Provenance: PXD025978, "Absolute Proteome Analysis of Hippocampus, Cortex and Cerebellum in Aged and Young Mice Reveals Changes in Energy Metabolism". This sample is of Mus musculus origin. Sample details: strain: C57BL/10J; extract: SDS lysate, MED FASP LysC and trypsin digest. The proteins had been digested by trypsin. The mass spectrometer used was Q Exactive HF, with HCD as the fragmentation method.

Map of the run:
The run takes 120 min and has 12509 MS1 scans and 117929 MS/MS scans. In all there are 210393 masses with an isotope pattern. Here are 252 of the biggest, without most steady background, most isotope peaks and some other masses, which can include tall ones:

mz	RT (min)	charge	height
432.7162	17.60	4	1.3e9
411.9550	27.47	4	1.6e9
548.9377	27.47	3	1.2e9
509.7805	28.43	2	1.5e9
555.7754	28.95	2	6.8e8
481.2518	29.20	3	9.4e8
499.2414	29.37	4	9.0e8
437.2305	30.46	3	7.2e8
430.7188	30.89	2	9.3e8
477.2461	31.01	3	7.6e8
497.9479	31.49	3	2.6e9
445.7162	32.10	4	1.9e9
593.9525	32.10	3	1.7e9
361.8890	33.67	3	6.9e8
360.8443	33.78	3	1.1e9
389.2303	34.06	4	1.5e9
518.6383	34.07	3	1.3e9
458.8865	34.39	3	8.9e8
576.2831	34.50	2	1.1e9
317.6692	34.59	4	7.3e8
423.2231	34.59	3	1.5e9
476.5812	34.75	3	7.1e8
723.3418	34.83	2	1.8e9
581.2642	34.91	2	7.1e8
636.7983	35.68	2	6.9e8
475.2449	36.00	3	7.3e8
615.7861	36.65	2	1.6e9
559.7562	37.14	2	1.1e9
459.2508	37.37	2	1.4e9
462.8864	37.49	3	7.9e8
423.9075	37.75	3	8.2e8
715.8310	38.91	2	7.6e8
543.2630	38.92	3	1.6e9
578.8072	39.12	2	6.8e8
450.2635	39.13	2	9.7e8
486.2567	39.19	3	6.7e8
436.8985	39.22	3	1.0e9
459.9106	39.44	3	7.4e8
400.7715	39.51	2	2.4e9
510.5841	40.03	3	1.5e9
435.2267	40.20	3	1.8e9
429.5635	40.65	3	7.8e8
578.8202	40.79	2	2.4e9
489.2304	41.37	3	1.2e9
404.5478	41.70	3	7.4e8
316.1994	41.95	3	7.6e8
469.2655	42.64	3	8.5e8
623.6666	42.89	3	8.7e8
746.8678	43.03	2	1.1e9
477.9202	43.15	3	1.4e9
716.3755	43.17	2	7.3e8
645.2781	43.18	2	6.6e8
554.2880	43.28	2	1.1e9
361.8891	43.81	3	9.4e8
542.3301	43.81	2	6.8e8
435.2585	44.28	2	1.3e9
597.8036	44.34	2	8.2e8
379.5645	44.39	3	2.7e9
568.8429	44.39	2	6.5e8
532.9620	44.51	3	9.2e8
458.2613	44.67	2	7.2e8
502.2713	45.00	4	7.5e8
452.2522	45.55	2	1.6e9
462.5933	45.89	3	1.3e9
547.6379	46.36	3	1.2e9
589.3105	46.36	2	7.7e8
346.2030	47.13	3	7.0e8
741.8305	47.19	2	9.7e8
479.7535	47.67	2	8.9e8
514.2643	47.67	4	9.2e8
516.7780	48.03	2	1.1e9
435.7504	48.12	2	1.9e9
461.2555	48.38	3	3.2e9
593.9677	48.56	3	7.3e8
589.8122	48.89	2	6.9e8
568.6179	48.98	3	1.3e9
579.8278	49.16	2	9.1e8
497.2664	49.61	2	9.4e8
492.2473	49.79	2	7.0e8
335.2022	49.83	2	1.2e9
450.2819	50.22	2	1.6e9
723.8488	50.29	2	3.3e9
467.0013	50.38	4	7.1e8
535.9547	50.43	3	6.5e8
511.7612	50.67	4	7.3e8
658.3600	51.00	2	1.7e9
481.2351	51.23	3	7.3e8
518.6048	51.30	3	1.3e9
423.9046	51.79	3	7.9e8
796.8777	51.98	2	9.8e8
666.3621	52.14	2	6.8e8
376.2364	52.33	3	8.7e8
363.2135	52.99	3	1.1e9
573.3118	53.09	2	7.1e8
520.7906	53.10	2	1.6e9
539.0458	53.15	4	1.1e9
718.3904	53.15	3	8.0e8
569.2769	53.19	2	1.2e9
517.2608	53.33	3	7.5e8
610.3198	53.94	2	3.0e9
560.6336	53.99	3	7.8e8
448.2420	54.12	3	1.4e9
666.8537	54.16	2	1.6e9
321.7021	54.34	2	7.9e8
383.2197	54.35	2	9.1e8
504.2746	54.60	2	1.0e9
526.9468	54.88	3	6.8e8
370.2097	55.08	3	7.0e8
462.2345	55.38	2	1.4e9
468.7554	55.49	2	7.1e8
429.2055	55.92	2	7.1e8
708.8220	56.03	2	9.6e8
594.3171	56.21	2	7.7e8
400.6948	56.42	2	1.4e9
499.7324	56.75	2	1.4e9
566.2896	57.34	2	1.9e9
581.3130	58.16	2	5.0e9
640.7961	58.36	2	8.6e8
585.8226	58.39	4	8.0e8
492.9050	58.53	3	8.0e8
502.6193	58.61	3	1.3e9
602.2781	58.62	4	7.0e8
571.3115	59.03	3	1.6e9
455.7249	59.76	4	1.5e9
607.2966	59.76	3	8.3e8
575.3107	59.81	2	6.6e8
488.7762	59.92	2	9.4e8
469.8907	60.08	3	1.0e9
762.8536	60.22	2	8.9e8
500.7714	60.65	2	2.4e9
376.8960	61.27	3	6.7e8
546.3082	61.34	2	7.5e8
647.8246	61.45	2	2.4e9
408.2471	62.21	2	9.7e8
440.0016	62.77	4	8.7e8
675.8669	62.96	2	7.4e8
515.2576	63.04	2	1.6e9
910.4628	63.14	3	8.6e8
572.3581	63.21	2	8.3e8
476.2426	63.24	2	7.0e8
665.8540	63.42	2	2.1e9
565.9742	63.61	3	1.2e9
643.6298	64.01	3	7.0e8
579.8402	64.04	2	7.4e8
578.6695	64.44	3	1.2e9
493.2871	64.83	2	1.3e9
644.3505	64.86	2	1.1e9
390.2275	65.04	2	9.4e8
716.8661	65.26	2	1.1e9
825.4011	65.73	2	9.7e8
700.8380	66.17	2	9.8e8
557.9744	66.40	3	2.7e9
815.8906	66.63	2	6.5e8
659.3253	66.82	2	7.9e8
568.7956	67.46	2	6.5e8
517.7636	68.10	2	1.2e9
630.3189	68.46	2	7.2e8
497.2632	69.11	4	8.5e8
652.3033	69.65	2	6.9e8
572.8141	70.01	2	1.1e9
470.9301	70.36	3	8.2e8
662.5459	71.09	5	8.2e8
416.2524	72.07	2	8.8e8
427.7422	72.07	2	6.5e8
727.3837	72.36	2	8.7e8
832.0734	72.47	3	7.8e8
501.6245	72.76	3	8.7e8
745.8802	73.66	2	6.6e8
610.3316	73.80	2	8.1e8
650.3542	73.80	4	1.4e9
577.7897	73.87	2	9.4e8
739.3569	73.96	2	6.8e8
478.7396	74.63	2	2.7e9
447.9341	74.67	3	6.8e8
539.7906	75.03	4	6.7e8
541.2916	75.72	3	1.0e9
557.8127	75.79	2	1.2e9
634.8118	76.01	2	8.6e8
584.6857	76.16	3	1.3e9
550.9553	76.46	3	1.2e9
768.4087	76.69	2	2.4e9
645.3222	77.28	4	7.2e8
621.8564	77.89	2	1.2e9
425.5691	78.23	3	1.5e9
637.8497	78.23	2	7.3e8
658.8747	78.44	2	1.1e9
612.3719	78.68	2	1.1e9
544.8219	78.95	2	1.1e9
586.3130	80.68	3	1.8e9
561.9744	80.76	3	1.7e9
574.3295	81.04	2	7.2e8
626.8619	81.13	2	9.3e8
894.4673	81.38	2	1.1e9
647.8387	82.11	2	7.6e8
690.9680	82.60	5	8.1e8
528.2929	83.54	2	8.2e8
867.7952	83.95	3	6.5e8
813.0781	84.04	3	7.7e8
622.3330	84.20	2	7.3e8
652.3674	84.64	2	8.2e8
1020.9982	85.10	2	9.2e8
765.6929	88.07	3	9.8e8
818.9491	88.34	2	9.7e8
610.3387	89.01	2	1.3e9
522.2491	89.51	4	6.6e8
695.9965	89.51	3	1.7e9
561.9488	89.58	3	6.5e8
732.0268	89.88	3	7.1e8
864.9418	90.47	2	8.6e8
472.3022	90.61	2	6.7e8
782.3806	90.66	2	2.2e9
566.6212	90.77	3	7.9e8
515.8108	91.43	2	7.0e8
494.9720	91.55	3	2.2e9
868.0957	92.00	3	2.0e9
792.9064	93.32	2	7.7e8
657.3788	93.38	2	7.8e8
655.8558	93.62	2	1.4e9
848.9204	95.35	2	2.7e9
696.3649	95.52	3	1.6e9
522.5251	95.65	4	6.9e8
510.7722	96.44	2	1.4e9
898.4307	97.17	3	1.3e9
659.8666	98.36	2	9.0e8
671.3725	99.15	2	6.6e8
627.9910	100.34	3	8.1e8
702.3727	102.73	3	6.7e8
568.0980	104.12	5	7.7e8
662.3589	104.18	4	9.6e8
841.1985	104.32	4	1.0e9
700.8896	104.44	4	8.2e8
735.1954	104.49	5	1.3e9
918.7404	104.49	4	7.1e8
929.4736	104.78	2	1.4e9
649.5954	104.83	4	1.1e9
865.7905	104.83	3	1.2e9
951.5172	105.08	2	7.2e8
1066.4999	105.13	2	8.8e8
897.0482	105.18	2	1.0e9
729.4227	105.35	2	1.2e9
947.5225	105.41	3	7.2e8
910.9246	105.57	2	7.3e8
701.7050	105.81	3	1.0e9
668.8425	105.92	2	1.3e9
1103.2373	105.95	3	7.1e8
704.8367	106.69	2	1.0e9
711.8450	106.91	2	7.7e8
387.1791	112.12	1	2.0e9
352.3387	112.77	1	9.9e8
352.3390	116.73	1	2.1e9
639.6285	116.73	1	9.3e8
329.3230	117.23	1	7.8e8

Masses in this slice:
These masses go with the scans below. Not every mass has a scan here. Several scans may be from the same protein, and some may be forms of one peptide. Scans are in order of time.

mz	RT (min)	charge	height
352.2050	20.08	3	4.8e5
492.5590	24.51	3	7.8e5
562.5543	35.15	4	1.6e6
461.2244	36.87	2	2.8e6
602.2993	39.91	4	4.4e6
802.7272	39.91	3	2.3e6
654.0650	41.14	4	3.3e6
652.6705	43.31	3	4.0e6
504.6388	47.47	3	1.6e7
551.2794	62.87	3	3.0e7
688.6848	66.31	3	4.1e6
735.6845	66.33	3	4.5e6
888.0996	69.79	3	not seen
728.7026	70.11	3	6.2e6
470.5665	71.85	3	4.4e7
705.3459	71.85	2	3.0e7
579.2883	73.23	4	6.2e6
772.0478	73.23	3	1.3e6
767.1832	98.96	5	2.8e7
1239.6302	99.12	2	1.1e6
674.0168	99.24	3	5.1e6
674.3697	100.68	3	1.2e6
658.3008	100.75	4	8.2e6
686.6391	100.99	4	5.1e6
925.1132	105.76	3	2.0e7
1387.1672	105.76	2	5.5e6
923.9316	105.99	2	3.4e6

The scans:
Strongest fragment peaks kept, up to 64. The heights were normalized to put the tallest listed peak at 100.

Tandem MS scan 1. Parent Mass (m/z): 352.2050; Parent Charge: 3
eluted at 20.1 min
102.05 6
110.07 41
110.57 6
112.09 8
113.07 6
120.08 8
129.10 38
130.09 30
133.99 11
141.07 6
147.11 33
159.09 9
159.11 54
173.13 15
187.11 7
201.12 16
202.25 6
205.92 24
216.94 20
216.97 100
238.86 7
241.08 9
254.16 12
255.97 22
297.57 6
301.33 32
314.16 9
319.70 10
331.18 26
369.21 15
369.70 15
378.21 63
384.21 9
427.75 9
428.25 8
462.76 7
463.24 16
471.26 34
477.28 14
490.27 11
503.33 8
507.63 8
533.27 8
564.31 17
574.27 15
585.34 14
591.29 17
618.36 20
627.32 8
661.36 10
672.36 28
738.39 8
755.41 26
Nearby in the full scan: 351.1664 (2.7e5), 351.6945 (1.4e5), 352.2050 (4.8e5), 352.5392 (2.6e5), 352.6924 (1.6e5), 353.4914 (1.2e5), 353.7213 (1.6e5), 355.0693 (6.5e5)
Putative peptide: LSVHDRSLK
Match probability: 0.99
Could also be: none in contention
From: Probable phospholipid-transporting ATPase IIA (Atp9a, O70228)
Identified fragments:
* 110.07 = imm(H)
* 112.09 = imm(R-NH3)
* 129.10 = y1-H2O
* 130.09 = y1-NH3
* 147.11 = y1
* 173.13 = a2
* 201.12 = b2
* 369.21 = y6-H2O++
* 369.70 = y6-NH3++
* 378.21 = y6++
* 427.75 = y7++
* 462.76 = y8-NH3++
* 471.26 = y8++
* 503.33 = y4
* 618.36 = y5
* 738.39 = y6-NH3
* 755.41 = y6

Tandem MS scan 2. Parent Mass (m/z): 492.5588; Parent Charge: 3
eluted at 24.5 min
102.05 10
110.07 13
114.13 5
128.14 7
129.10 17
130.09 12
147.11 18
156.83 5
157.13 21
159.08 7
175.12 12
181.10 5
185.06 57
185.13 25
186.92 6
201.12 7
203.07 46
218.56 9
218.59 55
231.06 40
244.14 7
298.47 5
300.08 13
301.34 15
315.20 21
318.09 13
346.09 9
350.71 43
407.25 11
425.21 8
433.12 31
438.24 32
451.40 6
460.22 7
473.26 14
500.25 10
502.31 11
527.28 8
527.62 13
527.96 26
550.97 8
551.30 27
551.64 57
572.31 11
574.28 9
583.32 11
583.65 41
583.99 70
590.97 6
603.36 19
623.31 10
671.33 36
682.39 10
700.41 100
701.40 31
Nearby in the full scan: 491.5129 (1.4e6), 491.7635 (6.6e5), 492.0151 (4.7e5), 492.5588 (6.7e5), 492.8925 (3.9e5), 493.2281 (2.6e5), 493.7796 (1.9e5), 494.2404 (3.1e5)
Putative peptide: DDDDSDIPTAQRK
Match probability: 0.99
Could also be: none in contention
From: C-Jun-amino-terminal kinase-interacting protein 4 (Spag9, Q58A65)
Identified fragments:
* 129.10 = y1-H2O
* 130.09 = y1-NH3
* 147.11 = y1
* 203.07 = a2
* 231.06 = b2
* 318.09 = a3
* 346.09 = b3
* 350.71 = y6++
* 407.25 = y7++
* 433.12 = int DDDS
* 502.31 = y4
* 603.36 = y5
* 623.31 = y11++
* 700.41 = y6

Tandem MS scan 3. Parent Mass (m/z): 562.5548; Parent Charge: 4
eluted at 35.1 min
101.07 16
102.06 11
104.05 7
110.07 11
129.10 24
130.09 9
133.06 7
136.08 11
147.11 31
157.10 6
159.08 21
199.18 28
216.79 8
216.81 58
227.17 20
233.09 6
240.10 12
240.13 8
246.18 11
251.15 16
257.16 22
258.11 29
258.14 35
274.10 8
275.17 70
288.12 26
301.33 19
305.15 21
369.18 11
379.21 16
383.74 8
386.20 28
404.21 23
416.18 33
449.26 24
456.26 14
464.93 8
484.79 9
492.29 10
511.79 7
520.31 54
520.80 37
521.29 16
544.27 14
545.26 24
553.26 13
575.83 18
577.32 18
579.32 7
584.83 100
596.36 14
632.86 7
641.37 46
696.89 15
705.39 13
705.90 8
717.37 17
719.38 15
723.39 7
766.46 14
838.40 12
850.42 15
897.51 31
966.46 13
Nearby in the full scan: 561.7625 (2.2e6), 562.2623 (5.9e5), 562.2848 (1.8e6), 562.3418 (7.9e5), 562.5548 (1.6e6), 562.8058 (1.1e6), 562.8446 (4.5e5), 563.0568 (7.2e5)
Putative peptide: LHQLSGSDQLEATAHSRIRK
Match probability: 0.99
Could also be: none in contention
From: C-Jun-amino-terminal kinase-interacting protein 4 (Spag9, Q58A65)
Identified fragments:
* 101.07 = imm(Q)
* 102.06 = imm(E)
* 110.07 = imm(H)
* 129.10 = y1-H2O
* 130.09 = y1-NH3
* 147.11 = y1
* 240.13 = int LSG-H2O
* 251.15 = b2
* 258.14 = int LSG
* 379.21 = b3
* 386.20 = int QLSG
* 484.79 = y8++
* 492.29 = b4
* 511.79 = y9-NH3++
* 520.31 = y9++
* 575.83 = y10-H2O++
* 579.32 = b5
* 584.83 = y10++
* 632.86 = y11-NH3++
* 641.37 = y11++
* 696.89 = y12-NH3++
* 723.39 = b7
* 838.40 = b8
* 966.46 = b9

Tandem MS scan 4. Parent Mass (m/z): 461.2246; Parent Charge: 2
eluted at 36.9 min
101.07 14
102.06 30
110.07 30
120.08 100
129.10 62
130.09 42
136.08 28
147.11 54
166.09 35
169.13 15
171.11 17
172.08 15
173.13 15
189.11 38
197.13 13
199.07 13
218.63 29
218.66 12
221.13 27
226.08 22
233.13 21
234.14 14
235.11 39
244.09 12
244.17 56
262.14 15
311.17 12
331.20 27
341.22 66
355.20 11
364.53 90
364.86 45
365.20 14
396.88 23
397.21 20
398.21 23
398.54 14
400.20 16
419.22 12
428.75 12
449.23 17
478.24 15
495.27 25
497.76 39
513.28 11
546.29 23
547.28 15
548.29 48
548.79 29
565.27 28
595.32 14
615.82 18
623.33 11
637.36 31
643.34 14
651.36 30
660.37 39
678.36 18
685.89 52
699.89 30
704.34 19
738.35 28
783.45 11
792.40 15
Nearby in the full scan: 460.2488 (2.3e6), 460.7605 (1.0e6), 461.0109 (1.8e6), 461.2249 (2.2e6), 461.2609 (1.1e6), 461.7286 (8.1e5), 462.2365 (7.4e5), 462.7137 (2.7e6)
Putative peptide: ENIRQDF
Match probability: 0.99
Could also be: none in contention
From: Pre-mRNA-splicing factor SPF27 (Bcas2, Q9D287)
Identified fragments:
* 101.07 = imm(Q)
* 102.06 = a1
* 120.08 = imm(F)
* 166.09 = y1
* 226.08 = b2-H2O
* 244.09 = b2
* 495.27 = b4-H2O
* 513.28 = b4
* 565.27 = y4
* 623.33 = b5-H2O
* 678.36 = y5
* 738.35 = b6-H2O
* 792.40 = y6

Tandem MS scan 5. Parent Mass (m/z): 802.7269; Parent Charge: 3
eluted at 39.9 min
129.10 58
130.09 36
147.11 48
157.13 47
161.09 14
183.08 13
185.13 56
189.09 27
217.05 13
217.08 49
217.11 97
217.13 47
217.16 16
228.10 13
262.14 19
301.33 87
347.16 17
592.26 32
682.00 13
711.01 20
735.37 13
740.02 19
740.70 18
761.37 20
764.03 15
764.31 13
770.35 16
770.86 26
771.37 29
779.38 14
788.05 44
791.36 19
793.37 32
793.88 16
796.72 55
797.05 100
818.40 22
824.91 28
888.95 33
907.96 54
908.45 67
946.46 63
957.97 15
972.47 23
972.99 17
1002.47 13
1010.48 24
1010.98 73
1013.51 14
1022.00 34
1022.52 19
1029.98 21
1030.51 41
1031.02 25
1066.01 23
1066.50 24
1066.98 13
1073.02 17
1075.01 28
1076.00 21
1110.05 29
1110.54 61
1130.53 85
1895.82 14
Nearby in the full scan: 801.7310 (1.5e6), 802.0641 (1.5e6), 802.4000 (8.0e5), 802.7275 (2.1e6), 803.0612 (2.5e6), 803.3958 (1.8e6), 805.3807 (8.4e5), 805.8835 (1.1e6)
Putative peptide: TSGTPGNRPGSVIRVYGDENSDK
Match probability: 0.90
Could also be: none in contention
From: C-Jun-amino-terminal kinase-interacting protein 4 (Spag9, Q58A65)
Identified fragments:
* 129.10 = y1-H2O
* 130.09 = y1-NH3
* 147.11 = y1
* 161.09 = a2
* 189.09 = b2
* 228.10 = b3-H2O
* 262.14 = y2
* 347.16 = b4
* 592.26 = y5
* 761.37 = y14-NH3++
* 764.31 = y7
* 771.37 = b8
* 796.72 = parent-H2O+++
* 797.05 = parent-NH3+++
* 818.40 = y15++
* 907.96 = b18++
* 908.45 = b18++ 13C
* 972.47 = b19++
* 972.99 = y18-H2O++
* 1022.00 = y19-NH3++
* 1030.51 = y19++
* 1073.02 = b21++
* 1130.53 = b22++

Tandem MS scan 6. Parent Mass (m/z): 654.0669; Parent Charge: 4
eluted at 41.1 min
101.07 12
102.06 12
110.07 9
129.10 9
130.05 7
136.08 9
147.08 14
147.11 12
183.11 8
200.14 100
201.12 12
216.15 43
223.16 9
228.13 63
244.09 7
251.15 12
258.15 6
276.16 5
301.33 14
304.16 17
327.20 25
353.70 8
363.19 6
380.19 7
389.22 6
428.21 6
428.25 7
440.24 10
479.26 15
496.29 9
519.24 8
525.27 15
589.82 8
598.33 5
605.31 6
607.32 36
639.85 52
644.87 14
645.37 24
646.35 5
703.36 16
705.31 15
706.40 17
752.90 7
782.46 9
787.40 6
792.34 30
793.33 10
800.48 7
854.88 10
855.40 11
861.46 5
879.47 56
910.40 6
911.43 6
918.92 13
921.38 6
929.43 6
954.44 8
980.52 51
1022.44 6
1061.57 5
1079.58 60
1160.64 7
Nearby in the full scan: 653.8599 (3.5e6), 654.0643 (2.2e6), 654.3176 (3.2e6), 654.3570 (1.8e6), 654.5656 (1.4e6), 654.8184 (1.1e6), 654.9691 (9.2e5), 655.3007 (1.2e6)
Putative peptide: HIEVQVAQETRNVSTESGENEEK
Match probability: 0.99
Could also be: none in contention
From: C-Jun-amino-terminal kinase-interacting protein 4 (Spag9, Q58A65)
Identified fragments:
* 101.07 = imm(Q)
* 102.06 = imm(E)
* 110.07 = imm(H)
* 129.10 = y1-H2O
* 147.11 = y1
* 223.16 = a2
* 251.15 = b2
* 258.15 = y2-H2O
* 276.16 = y2
* 304.16 = b5++
* 327.20 = int VQV
* 353.70 = b6++
* 380.19 = b3
* 389.22 = b7++
* 479.26 = b4
* 519.24 = y4
* 607.32 = b5
* 646.35 = b11++
* 703.36 = b12++
* 705.31 = y6
* 706.40 = b6
* 752.90 = b13++
* 787.40 = b14-H2O++
* 792.34 = y7
* 854.88 = y15++
* 910.40 = y16-NH3++
* 918.92 = y16++
* 921.38 = y8
* 954.44 = y17++
* 1022.44 = y9

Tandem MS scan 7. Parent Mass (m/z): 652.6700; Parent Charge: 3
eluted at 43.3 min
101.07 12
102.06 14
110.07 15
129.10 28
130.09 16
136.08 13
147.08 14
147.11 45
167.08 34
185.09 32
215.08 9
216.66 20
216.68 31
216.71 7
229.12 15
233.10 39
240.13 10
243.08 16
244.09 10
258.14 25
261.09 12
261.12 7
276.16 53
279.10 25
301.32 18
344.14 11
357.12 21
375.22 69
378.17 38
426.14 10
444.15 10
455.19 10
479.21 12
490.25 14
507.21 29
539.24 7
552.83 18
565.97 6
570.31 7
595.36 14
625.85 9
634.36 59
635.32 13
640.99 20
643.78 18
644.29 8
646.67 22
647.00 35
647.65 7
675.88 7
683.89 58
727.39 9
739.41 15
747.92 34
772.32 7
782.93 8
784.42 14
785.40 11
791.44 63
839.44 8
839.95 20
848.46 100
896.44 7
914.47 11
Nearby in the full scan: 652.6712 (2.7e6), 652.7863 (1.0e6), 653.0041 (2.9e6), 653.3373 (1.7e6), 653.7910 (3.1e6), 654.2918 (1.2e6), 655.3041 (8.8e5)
Putative peptide: EMNSQVYSRLTSRGTVK
Match probability: 0.90
Could also be: none in contention
From: Probable phospholipid-transporting ATPase IIA (Atp9a, O70228)
Identified fragments:
* 101.07 = imm(Q)
* 102.06 = a1
* 129.10 = y1-H2O
* 130.09 = y1-NH3
* 136.08 = imm(Y)
* 147.11 = y1
* 233.10 = a2
* 240.13 = int GTV-H2O
* 243.08 = b2-H2O
* 258.14 = int GTV
* 261.09 = b2
* 357.12 = b3-H2O
* 444.15 = b4-H2O
* 539.24 = b9-H2O++
* 552.83 = y10++
* 565.97 = y15+++
* 625.85 = y11-NH3++
* 634.36 = y11++
* 646.67 = parent-H2O+++
* 647.00 = parent-NH3+++
* 683.89 = y12++
* 739.41 = y13-NH3++
* 747.92 = y13++
* 782.93 = y14-NH3++
* 791.44 = y14++
* 839.95 = y15-NH3++
* 848.46 = y15++
* 896.44 = b16-H2O++

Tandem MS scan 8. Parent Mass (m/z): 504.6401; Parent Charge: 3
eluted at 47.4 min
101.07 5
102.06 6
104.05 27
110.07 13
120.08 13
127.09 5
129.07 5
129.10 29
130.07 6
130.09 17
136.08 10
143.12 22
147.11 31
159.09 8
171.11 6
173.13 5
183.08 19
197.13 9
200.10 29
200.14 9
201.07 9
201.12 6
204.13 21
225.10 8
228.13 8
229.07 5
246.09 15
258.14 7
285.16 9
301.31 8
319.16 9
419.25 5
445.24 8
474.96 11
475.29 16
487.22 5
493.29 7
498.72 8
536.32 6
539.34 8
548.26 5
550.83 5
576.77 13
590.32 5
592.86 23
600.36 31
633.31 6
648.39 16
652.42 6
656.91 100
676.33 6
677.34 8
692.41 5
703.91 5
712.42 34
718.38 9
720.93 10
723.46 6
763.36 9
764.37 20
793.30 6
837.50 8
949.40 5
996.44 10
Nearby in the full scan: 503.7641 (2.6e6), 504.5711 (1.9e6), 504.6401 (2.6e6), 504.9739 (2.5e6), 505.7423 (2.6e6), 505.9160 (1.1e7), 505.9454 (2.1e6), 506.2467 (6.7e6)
Putative peptide: AQIVRLLQERTGK
Match probability: 0.99
Could also be: none in contention
From: Probable phospholipid-transporting ATPase IIA (Atp9a, O70228)
Identified fragments:
* 101.07 = imm(Q)
* 102.06 = imm(E)
* 129.10 = y1-H2O
* 130.09 = y1-NH3
* 147.11 = y1
* 183.08 = b2-NH3
* 200.10 = b2
* 204.13 = y2
* 550.83 = y9++
* 590.32 = y5
* 600.36 = y10++
* 648.39 = y11-NH3++
* 656.91 = y11++
* 712.42 = y12-NH3++
* 718.38 = y6
* 720.93 = y12++

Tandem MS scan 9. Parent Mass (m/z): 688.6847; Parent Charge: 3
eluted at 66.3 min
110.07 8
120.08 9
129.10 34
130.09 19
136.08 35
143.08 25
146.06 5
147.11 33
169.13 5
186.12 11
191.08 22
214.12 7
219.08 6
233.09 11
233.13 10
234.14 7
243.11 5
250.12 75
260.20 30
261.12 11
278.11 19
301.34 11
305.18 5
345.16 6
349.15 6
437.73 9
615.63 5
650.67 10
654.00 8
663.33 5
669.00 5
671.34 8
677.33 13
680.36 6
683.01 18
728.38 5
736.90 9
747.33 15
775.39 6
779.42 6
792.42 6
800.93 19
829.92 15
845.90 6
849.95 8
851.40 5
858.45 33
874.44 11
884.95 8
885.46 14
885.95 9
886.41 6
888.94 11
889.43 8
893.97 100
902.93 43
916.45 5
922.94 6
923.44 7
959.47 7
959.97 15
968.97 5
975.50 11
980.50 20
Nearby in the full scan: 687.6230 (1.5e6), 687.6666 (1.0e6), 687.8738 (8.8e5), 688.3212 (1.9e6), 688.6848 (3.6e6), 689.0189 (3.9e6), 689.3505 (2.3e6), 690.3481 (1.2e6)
Putative peptide: NYADQISRLEEREAELK
Match probability: 0.99
Could also be: none in contention
From: C-Jun-amino-terminal kinase-interacting protein 4 (Spag9, Q58A65)
Identified fragments:
* 129.10 = y1-H2O
* 130.09 = y1-NH3
* 136.08 = imm(Y)
* 147.11 = y1
* 250.12 = a2
* 260.20 = y2
* 278.11 = b2
* 349.15 = b3
* 437.73 = y7++
* 650.67 = y16+++
* 683.01 = parent-NH3+++
* 736.90 = y12++
* 792.42 = y13-NH3++
* 800.93 = y13++
* 858.45 = y14++
* 884.95 = y15-H2O++
* 893.97 = y15++
* 902.93 = b15++
* 959.47 = b16++
* 959.97 = b16++ 13C
* 975.50 = y16++

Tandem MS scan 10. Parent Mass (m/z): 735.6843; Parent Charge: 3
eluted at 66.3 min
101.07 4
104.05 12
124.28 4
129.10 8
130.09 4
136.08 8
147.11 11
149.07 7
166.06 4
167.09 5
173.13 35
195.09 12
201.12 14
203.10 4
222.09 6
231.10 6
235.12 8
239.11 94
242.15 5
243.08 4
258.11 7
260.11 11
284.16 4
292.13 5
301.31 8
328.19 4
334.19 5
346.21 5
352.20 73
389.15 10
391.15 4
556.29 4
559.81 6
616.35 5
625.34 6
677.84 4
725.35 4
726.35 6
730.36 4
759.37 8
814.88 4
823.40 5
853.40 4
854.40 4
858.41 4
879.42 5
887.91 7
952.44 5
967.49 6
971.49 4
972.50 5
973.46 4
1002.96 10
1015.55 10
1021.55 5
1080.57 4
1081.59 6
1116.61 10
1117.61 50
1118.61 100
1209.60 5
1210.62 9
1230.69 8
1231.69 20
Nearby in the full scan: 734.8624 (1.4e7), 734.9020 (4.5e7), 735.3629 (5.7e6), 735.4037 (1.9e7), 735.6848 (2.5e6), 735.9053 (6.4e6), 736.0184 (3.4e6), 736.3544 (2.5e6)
Putative peptide: SLTEEQYQDFEARYVQAK
Match probability: 0.99
Could also be: none in contention
From: Probable phospholipid-transporting ATPase IIA (Atp9a, O70228)
Identified fragments:
* 101.07 = imm(Q)
* 129.10 = y1-H2O
* 130.09 = y1-NH3
* 136.08 = imm(Y)
* 147.11 = y1
* 173.13 = a2
* 201.12 = b2
* 284.16 = b3-H2O
* 346.21 = y3
* 556.29 = y9++
* 677.84 = y11++
* 759.37 = y12++
* 814.88 = y13-NH3++
* 823.40 = y13++
* 879.42 = y14-NH3++
* 887.91 = y14++
* 952.44 = y15++
* 1002.96 = y16++
* 1209.60 = y10-NH3

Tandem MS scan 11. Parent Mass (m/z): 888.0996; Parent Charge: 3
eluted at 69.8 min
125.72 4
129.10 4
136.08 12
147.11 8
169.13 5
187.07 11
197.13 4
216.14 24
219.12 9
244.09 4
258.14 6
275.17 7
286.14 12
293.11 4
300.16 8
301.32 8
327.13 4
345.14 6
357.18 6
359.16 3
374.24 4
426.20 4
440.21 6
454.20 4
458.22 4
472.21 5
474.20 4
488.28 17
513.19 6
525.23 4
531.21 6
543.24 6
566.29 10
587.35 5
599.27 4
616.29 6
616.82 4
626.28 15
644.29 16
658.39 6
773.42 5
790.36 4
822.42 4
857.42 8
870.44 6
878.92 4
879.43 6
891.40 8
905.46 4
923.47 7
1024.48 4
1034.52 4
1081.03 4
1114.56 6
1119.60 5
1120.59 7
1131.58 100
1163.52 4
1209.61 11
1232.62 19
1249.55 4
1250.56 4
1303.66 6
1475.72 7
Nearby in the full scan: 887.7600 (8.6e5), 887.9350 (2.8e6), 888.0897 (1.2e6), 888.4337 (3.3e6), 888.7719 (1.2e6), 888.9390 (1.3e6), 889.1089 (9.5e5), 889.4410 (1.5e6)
Putative peptide: AIALCHNVTPVYESNGVTDQAEAEK isolated at M+3
Match probability: 0.75
Could also be: AIALCHNVTPVYESN[Deamidated]GVTDQAEAEK isolated at M+2 (0.15)
Deamidation and a 13C precursor both add about 1 Da.
From: Probable phospholipid-transporting ATPase IIA (Atp9a, O70228)
Identified fragments, assuming the first:
* 129.10 = y1-H2O
* 136.08 = imm(Y)
* 147.11 = y1
* 258.14 = y2-H2O
* 458.22 = y4-H2O
* 790.36 = y7
* 822.42 = b8
* 891.40 = y8
* 905.46 = b9-H2O
* 923.47 = b9
* 1119.60 = b11

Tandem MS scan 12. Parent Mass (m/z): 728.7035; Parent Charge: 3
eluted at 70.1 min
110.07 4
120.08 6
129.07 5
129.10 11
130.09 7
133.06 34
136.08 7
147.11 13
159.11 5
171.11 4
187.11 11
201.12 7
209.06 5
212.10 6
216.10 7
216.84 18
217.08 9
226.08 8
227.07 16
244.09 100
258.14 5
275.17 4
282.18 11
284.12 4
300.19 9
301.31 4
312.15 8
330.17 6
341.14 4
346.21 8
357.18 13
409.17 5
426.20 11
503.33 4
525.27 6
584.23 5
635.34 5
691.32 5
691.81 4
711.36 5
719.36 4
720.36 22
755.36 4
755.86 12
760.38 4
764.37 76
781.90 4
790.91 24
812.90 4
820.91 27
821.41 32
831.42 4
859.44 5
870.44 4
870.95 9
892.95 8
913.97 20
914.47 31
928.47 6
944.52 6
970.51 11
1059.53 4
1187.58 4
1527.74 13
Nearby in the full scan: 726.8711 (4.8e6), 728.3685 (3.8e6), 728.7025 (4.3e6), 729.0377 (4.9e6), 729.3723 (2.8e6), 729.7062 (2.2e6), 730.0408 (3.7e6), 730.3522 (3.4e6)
Putative peptide: DQISVLPNEQDLAREEAQK isolated at M+1
Match probability: 0.99
Could also be: none in contention
From: C-Jun-amino-terminal kinase-interacting protein 4 (Spag9, Q58A65)
Identified fragments:
* 129.10 = y1-H2O
* 130.09 = y1-NH3
* 147.11 = y1
* 159.11 = int SV-CO
* 187.11 = int SV
* 201.12 = int IS
* 212.10 = int PN
* 216.10 = a2
* 226.08 = b2-H2O
* 227.07 = b2-NH3
* 244.09 = b2
* 258.14 = y2-NH3
* 275.17 = y2
* 282.18 = int ISV-H2O
* 300.19 = int ISV
* 341.14 = int PNE
* 346.21 = y3
* 357.18 = b3
* 426.20 = b4-H2O
* 525.27 = b5-H2O
* 584.23 = int PNEQD
* 755.36 = y13-H2O++
* 755.86 = y13-NH3++
* 764.37 = y13++
* 781.90 = b14-NH3++
* 820.91 = y14++
* 821.41 = y14++ 13C
* 831.42 = y7
* 870.44 = y15++
* 870.95 = y15++ 13C
* 913.97 = y16++
* 914.47 = y16++ 13C
* 944.52 = y8
* 970.51 = y17++
* 1059.53 = y9
* 1187.58 = y10
* 1527.74 = y13

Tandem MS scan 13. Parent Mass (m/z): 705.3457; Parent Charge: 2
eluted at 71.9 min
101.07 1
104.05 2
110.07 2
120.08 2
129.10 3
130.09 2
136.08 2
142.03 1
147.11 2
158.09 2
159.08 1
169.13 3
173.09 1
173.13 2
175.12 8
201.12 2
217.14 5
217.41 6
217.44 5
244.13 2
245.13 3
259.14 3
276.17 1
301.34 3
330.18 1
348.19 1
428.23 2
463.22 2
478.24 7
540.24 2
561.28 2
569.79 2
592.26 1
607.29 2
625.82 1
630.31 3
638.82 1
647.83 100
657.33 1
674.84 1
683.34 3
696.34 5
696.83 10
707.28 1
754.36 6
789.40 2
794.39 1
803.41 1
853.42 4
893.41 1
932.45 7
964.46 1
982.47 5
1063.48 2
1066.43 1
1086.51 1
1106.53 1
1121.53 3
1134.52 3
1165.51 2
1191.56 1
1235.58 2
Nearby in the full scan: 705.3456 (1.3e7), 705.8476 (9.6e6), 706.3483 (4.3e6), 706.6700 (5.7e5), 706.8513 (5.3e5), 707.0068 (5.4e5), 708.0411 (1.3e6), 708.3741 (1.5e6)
Putative peptide: DGVREVFEMATR
Match probability: 0.99
Could also be: none in contention
From: Transforming protein RhoA (Rhoa, Q9QUI0)
Identified fragments:
* 104.05 = imm(M)
* 120.08 = imm(F)
* 158.09 = y1-NH3
* 173.09 = int AT
* 175.12 = y1
* 244.13 = a3
* 259.14 = y2-NH3
* 276.17 = y2
* 330.18 = y3-NH3
* 428.23 = b4
* 478.24 = y4
* 540.24 = b5-NH3
* 561.28 = y9-NH3++
* 569.79 = y9++
* 607.29 = y5
* 638.82 = y11-H2O++
* 647.83 = y11++
* 696.34 = parent-H2O++
* 696.83 = parent-NH3++
* 754.36 = y6
* 803.41 = b7
* 853.42 = y7
* 932.45 = b8
* 964.46 = y8-H2O
* 982.47 = y8
* 1063.48 = b9
* 1106.53 = a10
* 1121.53 = y9-NH3
* 1134.52 = b10
* 1235.58 = b11
Probable second peptide in the scan: IMVDMLDEDGSGK (2+), giving y1 147.11, b2 245.13, y4 348.19, y5 463.22, y7 707.28, y10 1066.43, y11 1165.51

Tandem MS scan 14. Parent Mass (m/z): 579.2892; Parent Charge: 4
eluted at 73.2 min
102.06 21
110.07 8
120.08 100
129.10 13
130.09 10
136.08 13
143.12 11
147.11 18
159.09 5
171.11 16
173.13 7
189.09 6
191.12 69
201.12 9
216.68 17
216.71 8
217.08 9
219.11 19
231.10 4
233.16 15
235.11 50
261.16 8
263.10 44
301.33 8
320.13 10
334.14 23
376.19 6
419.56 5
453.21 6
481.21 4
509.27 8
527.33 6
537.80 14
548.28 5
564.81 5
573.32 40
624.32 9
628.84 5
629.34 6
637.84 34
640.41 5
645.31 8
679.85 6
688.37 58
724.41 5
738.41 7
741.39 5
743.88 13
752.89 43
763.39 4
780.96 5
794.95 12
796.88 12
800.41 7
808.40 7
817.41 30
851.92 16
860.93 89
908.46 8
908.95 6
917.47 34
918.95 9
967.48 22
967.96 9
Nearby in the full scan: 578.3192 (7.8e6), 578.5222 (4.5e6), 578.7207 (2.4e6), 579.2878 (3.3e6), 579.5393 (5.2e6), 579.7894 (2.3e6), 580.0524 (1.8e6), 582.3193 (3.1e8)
Putative peptide: AFDFLSEETEASLASRREQK
Match probability: 0.99
Could also be: none in contention
From: C-Jun-amino-terminal kinase-interacting protein 4 (Spag9, Q58A65)
Identified fragments:
* 102.06 = imm(E)
* 120.08 = imm(F)
* 129.10 = y1-H2O
* 130.09 = y1-NH3
* 147.11 = y1
* 173.13 = int LS-CO
* 189.09 = int SE-CO
* 191.12 = a2
* 201.12 = int LS
* 217.08 = int SE
* 219.11 = b2
* 231.10 = int ET
* 233.16 = int FL-CO
* 235.11 = int FD-CO
* 261.16 = int FL
* 263.10 = int FD
* 334.14 = b3
* 376.19 = int DFL
* 453.21 = a4
* 481.21 = b4
* 537.80 = y9++
* 564.81 = y10-NH3++
* 573.32 = y10++
* 628.84 = y11-H2O++
* 629.34 = y11-H2O++ 13C
* 637.84 = y11++
* 679.85 = y12-NH3++
* 688.37 = y12++
* 743.88 = y13-H2O++
* 752.89 = y13++
* 808.40 = y14-H2O++
* 817.41 = y14++
* 851.92 = y15-H2O++
* 860.93 = y15++
* 908.46 = y16-H2O++
* 908.95 = y16-NH3++
* 917.47 = y16++

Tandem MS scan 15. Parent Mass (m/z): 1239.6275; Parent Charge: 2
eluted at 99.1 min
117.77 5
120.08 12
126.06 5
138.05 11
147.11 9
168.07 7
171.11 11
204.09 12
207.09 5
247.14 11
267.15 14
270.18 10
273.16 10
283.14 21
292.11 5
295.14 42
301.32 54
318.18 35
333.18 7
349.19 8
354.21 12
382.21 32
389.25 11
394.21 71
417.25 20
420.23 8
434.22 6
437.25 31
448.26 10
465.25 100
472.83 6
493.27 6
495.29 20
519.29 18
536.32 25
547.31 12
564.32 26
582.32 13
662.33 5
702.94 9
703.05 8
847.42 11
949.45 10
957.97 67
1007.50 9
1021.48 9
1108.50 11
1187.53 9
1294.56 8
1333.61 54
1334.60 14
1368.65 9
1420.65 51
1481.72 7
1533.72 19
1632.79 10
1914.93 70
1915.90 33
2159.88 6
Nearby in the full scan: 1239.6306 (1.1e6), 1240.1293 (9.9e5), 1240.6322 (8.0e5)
Putative peptide: FFVAVPGQVISPQSSSGGADLTADK
Match probability: 0.99
Could also be: none in contention
From: C-Jun-amino-terminal kinase-interacting protein 4 (Spag9, Q58A65)
Identified fragments:
* 120.08 = imm(F)
* 147.11 = y1
* 171.11 = int VA
* 247.14 = int FV
* 267.15 = a2
* 270.18 = int VAV
* 283.14 = int PGQ
* 295.14 = b2
* 318.18 = int FVA
* 333.18 = y3
* 382.21 = int VPGQ
* 394.21 = b3
* 417.25 = int FVAV
* 434.22 = y4
* 437.25 = a4
* 465.25 = b4
* 495.29 = int PGQVI
* 536.32 = a5
* 547.31 = y5
* 564.32 = b5
* 582.32 = int PGQVIS
* 662.33 = y6
* 847.42 = y9
* 949.45 = y20-NH3++
* 957.97 = y20++
* 1007.50 = y21++
* 1021.48 = y11
* 1108.50 = y12
* 1333.61 = y14
* 1420.65 = y15
* 1533.72 = y16
* 1632.79 = y17
* 1914.93 = y20

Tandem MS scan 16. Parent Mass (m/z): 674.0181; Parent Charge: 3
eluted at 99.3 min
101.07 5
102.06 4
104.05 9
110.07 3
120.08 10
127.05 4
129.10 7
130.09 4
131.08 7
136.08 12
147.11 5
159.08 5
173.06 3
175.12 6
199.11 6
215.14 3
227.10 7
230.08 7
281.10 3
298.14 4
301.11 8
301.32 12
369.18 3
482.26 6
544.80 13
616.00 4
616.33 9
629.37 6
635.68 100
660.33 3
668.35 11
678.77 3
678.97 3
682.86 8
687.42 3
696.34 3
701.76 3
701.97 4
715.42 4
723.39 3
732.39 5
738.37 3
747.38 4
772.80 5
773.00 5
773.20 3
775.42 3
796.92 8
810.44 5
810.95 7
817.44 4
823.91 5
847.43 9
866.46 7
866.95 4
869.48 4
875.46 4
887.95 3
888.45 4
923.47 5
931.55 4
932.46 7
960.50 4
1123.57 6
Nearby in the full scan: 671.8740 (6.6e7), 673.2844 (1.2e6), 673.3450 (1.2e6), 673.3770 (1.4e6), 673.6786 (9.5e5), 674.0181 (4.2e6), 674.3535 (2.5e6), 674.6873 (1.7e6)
Putative peptide: DGVREVFEMATRAALQAR
Match probability: 0.99
Could also be: none in contention
From: Transforming protein RhoA (Rhoa, Q9QUI0)
Identified fragments:
* 101.07 = imm(Q)
* 102.06 = imm(E)
* 104.05 = imm(M)
* 120.08 = imm(F)
* 173.06 = b2
* 175.12 = y1
* 544.80 = y10++
* 629.37 = y6
* 635.68 = y17+++
* 668.35 = parent-NH3+++
* 682.86 = y12++
* 696.34 = b12++
* 723.39 = y13-H2O++
* 732.39 = y13++
* 796.92 = y14++
* 823.91 = b15++
* 866.46 = y15-NH3++
* 887.95 = b16++
* 888.45 = b16++ 13C
* 923.47 = b17++
* 932.46 = b8

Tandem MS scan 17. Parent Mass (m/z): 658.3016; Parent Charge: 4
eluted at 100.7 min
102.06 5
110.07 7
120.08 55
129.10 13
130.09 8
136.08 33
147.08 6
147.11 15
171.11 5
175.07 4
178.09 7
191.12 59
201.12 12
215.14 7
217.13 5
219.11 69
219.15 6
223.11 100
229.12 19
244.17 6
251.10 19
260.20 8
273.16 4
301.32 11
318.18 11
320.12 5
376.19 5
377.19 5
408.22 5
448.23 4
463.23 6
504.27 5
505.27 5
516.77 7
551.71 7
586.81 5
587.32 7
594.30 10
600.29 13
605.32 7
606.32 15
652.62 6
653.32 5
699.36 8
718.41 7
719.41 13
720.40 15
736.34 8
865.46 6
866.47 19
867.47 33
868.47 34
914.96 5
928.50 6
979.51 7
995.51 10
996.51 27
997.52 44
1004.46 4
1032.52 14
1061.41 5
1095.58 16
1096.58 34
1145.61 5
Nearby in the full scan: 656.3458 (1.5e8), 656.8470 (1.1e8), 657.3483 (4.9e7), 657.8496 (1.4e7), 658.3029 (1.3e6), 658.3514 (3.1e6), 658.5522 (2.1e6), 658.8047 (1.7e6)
Putative peptide: no peptide assigned

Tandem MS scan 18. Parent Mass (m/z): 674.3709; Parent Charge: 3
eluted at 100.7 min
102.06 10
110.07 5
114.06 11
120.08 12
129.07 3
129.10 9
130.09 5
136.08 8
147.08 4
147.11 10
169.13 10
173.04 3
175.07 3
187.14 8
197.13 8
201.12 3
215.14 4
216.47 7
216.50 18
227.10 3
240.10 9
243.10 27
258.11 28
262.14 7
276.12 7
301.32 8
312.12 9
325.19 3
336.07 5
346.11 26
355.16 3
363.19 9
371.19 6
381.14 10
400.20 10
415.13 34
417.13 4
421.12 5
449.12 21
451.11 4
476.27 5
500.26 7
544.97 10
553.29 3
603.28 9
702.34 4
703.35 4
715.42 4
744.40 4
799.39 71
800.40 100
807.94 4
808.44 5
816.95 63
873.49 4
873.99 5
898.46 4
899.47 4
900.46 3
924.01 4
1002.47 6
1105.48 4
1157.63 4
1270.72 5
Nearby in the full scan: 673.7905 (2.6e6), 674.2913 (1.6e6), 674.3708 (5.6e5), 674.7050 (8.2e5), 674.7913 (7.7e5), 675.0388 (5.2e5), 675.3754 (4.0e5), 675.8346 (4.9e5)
Putative peptide: SSTIPEQLGRISYLLTDK
Match probability: 0.90
Could also be: none in contention
From: Probable phospholipid-transporting ATPase IIA (Atp9a, O70228)
Identified fragments:
* 102.06 = imm(E)
* 129.10 = y1-H2O
* 130.09 = y1-NH3
* 136.08 = imm(Y)
* 147.08 = a2
* 147.11 = y1
* 175.07 = b2
* 258.11 = b3-H2O
* 262.14 = y2
* 276.12 = b3
* 355.16 = int PEQ
* 363.19 = y3
* 371.19 = b4-H2O
* 476.27 = y4
* 807.94 = y14-H2O++
* 808.44 = y14-NH3++
* 816.95 = y14++
* 873.49 = y15++
* 873.99 = y15++ 13C
* 924.01 = y16++

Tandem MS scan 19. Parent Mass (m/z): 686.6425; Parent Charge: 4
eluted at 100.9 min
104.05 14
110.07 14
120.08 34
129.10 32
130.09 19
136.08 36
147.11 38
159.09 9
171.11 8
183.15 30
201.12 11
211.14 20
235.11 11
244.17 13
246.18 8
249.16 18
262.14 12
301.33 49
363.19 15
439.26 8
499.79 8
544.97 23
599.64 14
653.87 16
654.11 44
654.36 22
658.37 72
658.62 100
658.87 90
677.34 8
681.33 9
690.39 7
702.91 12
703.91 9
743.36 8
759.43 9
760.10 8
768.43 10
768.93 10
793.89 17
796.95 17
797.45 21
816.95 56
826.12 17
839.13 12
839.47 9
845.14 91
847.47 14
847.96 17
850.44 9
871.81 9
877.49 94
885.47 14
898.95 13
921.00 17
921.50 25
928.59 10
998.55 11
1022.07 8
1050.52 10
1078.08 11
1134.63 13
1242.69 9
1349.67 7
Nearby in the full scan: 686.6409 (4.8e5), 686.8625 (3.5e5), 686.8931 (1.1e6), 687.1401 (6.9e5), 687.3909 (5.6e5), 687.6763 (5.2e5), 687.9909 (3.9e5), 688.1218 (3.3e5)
Relative to scan 18, this peptide measures about 722.45 Da heavier. The peaks in common include that scan's y1, y2, y3 and y14++. Shifted by that mass: scan 18's b3 to 998.55 (b10 here).
Putative peptide: IPGTVVRSSTIPEQLGRISYLLTDK
Match probability: 0.95
Could also be: none in contention
From: Probable phospholipid-transporting ATPase IIA (Atp9a, O70228)
Identified fragments:
* 129.10 = y1-H2O
* 130.09 = y1-NH3
* 136.08 = imm(Y)
* 147.11 = y1
* 183.15 = a2
* 211.14 = b2
* 262.14 = y2
* 363.19 = y3
* 499.79 = b10++
* 544.97 = y14+++
* 658.37 = y24++++
* 658.62 = y24++++ 13C
* 658.87 = y24++++ 13C2
* 703.91 = y12++
* 759.43 = y20+++
* 768.43 = y13++
* 768.93 = y13++ 13C
* 816.95 = y14++
* 826.12 = y22+++
* 845.14 = y23+++
* 877.49 = y24+++
* 998.55 = b10
* 1078.08 = b20++
* 1134.63 = b21++

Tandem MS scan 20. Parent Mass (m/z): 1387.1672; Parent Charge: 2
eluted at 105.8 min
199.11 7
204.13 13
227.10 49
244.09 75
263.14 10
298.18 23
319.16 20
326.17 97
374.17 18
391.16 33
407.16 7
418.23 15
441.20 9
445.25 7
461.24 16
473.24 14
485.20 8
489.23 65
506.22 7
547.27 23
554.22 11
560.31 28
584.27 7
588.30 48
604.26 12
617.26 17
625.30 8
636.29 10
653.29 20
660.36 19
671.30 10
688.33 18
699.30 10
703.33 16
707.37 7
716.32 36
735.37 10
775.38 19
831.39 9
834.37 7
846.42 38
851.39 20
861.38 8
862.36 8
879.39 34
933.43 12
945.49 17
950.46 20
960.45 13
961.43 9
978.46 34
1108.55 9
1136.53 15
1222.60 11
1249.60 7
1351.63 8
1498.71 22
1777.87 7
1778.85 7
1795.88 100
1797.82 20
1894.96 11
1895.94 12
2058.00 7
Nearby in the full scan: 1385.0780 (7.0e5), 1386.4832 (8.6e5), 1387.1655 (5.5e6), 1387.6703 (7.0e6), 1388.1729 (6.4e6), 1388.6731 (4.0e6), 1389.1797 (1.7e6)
Putative peptide: DQFPEVYVPTVFENYVADIEVDGK
Match probability: 0.99
Could also be: none in contention
From: Transforming protein RhoA (Rhoa, Q9QUI0)
Identified fragments:
* 199.11 = int PT
* 204.13 = y2
* 227.10 = int PE
* 244.09 = b2
* 263.14 = int VY
* 298.18 = int VPT
* 319.16 = y3
* 326.17 = int PEV
* 374.17 = int FPE
* 391.16 = b3
* 407.16 = int ENY
* 418.23 = y4
* 445.25 = int PTVF
* 461.24 = int YVPT
* 473.24 = int FPEV
* 489.23 = int PEVY
* 547.27 = y5
* 554.22 = int FENY
* 588.30 = int PEVYV
* 617.26 = b5
* 660.36 = y6
* 688.33 = a6
* 699.30 = b6-NH3
* 716.32 = b6
* 775.38 = y7
* 846.42 = y8
* 851.39 = a7
* 861.38 = b7-H2O
* 862.36 = b7-NH3
* 879.39 = b7
* 945.49 = y9
* 950.46 = a8
* 960.45 = b8-H2O
* 961.43 = b8-NH3
* 978.46 = b8
* 1108.55 = y10
* 1222.60 = y11
* 1351.63 = y12
* 1498.71 = y13
* 1777.87 = y16-H2O
* 1778.85 = y16-NH3
* 1795.88 = y16
* 2058.00 = y18

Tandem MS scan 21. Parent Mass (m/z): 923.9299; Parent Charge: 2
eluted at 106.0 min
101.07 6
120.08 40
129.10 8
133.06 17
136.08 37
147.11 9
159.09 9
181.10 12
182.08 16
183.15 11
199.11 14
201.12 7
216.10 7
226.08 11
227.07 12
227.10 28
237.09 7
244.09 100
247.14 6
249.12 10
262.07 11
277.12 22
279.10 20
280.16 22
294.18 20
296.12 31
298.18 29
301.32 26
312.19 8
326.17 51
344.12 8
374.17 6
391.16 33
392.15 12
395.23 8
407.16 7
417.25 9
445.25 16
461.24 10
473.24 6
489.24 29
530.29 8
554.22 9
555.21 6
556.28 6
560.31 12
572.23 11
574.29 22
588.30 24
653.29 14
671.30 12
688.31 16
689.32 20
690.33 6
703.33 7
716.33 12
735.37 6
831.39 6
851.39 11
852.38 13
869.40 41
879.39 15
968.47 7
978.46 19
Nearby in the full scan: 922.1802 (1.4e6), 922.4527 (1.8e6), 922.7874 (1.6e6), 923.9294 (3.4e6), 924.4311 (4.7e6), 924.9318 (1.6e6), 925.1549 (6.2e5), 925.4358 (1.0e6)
Compared with scan 20, the neutral mass is about 926.47 Da lighter. Recurring here: scan 20's b2, b3, b6, b7 and b8. Shifted by that mass: scan 20's y10 to 182.08 (y1 here), y11 to 296.12 (y2 here), y13 to 572.23 (y4 here), y16 to 869.40 (y7 here).
Putative peptide: DQFPEVYVPTVFENY
Match probability: 0.99
Could also be: none in contention
From: Transforming protein RhoA (Rhoa, Q9QUI0) (or a close relative)
Identified fragments:
* 101.07 = imm(Q)
* 120.08 = imm(F)
* 136.08 = imm(Y)
* 181.10 = int PT-H2O
* 182.08 = y1
* 199.11 = int PT
* 201.12 = int TV
* 216.10 = a2
* 226.08 = b2-H2O
* 227.07 = b2-NH3
* 227.10 = int PE
* 244.09 = b2
* 247.14 = int VF
* 249.12 = int FE-CO
* 277.12 = int FE
* 279.10 = y2-NH3
* 280.16 = int VPT-H2O
* 296.12 = y2
* 298.18 = int VPT
* 326.17 = int PEV
* 374.17 = int FPE
* 391.16 = b3
* 407.16 = y3-H2O
* 473.24 = int FPEV
* 489.24 = int PEVY
* 554.22 = y4-H2O
* 572.23 = y4
* 574.29 = int PTVFE
* 588.30 = int PEVYV
* 653.29 = y5-H2O
* 671.30 = y5
* 716.33 = b6
* 851.39 = y7-H2O
* 852.38 = y7-NH3
* 869.40 = y7
* 879.39 = b7
* 968.47 = y8
* 978.46 = b8

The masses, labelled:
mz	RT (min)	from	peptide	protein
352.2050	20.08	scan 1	LSVHDRSLK	Atp9a
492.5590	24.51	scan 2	DDDDSDIPTAQRK	Spag9
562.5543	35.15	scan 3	LHQLSGSDQLEATAHSRIRK	Spag9
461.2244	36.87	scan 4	ENIRQDF	Bcas2
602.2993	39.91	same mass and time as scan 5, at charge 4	TSGTPGNRPGSVIRVYGDENSDK	Spag9
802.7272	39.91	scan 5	TSGTPGNRPGSVIRVYGDENSDK	Spag9
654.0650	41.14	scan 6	HIEVQVAQETRNVSTESGENEEK	Spag9
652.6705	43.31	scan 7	EMNSQVYSRLTSRGTVK	Atp9a
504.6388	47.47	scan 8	AQIVRLLQERTGK	Atp9a
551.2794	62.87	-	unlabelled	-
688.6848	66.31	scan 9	NYADQISRLEEREAELK	Spag9
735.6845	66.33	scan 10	SLTEEQYQDFEARYVQAK	Atp9a
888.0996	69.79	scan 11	AIALCHNVTPVYESNGVTDQAEAEK isolated at M+3 (uncertain)	Atp9a
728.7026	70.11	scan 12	DQISVLPNEQDLAREEAQK isolated at M+1	Spag9
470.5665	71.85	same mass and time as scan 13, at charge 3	DGVREVFEMATR	Rhoa
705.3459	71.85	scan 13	DGVREVFEMATR	Rhoa
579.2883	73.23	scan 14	AFDFLSEETEASLASRREQK	Spag9
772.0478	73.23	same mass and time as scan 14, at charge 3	AFDFLSEETEASLASRREQK	Spag9
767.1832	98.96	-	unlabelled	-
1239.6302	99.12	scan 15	FFVAVPGQVISPQSSSGGADLTADK	Spag9
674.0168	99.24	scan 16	DGVREVFEMATRAALQAR	Rhoa
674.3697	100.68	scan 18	SSTIPEQLGRISYLLTDK	Atp9a
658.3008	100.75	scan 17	unlabelled	-
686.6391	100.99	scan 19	IPGTVVRSSTIPEQLGRISYLLTDK	Atp9a
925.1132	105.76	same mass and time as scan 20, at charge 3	DQFPEVYVPTVFENYVADIEVDGK	Rhoa
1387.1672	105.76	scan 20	DQFPEVYVPTVFENYVADIEVDGK	Rhoa
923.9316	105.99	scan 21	DQFPEVYVPTVFENY	Rhoa (or a close relative)

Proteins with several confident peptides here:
- Scans 1, 7, 8, 10, 11, 18 and 19: 7 peptides of Probable phospholipid-transporting ATPase IIA (Atp9a, O70228). These scans cover residues 133-149, 368-392, 462-486, 605-631 and 766-778 of its 1047 residues.
- Scans 2, 3, 5, 6, 9, 12, 14 and 15: 8 peptides of C-Jun-amino-terminal kinase-interacting protein 4 (Spag9, Q58A65). These scans cover residues 137-153, 179-198, 316-338, 489-501, 606-625, 946-964, 1178-1200 and 1228-1252 of its 1321 residues.
- Scans 13, 16, 20 and 21: 4 peptides of Transforming protein RhoA (Rhoa, Q9QUI0). These scans cover residues 28-51 and 165-182 of its 193 residues. 1 of the peptides could also come from a close relative.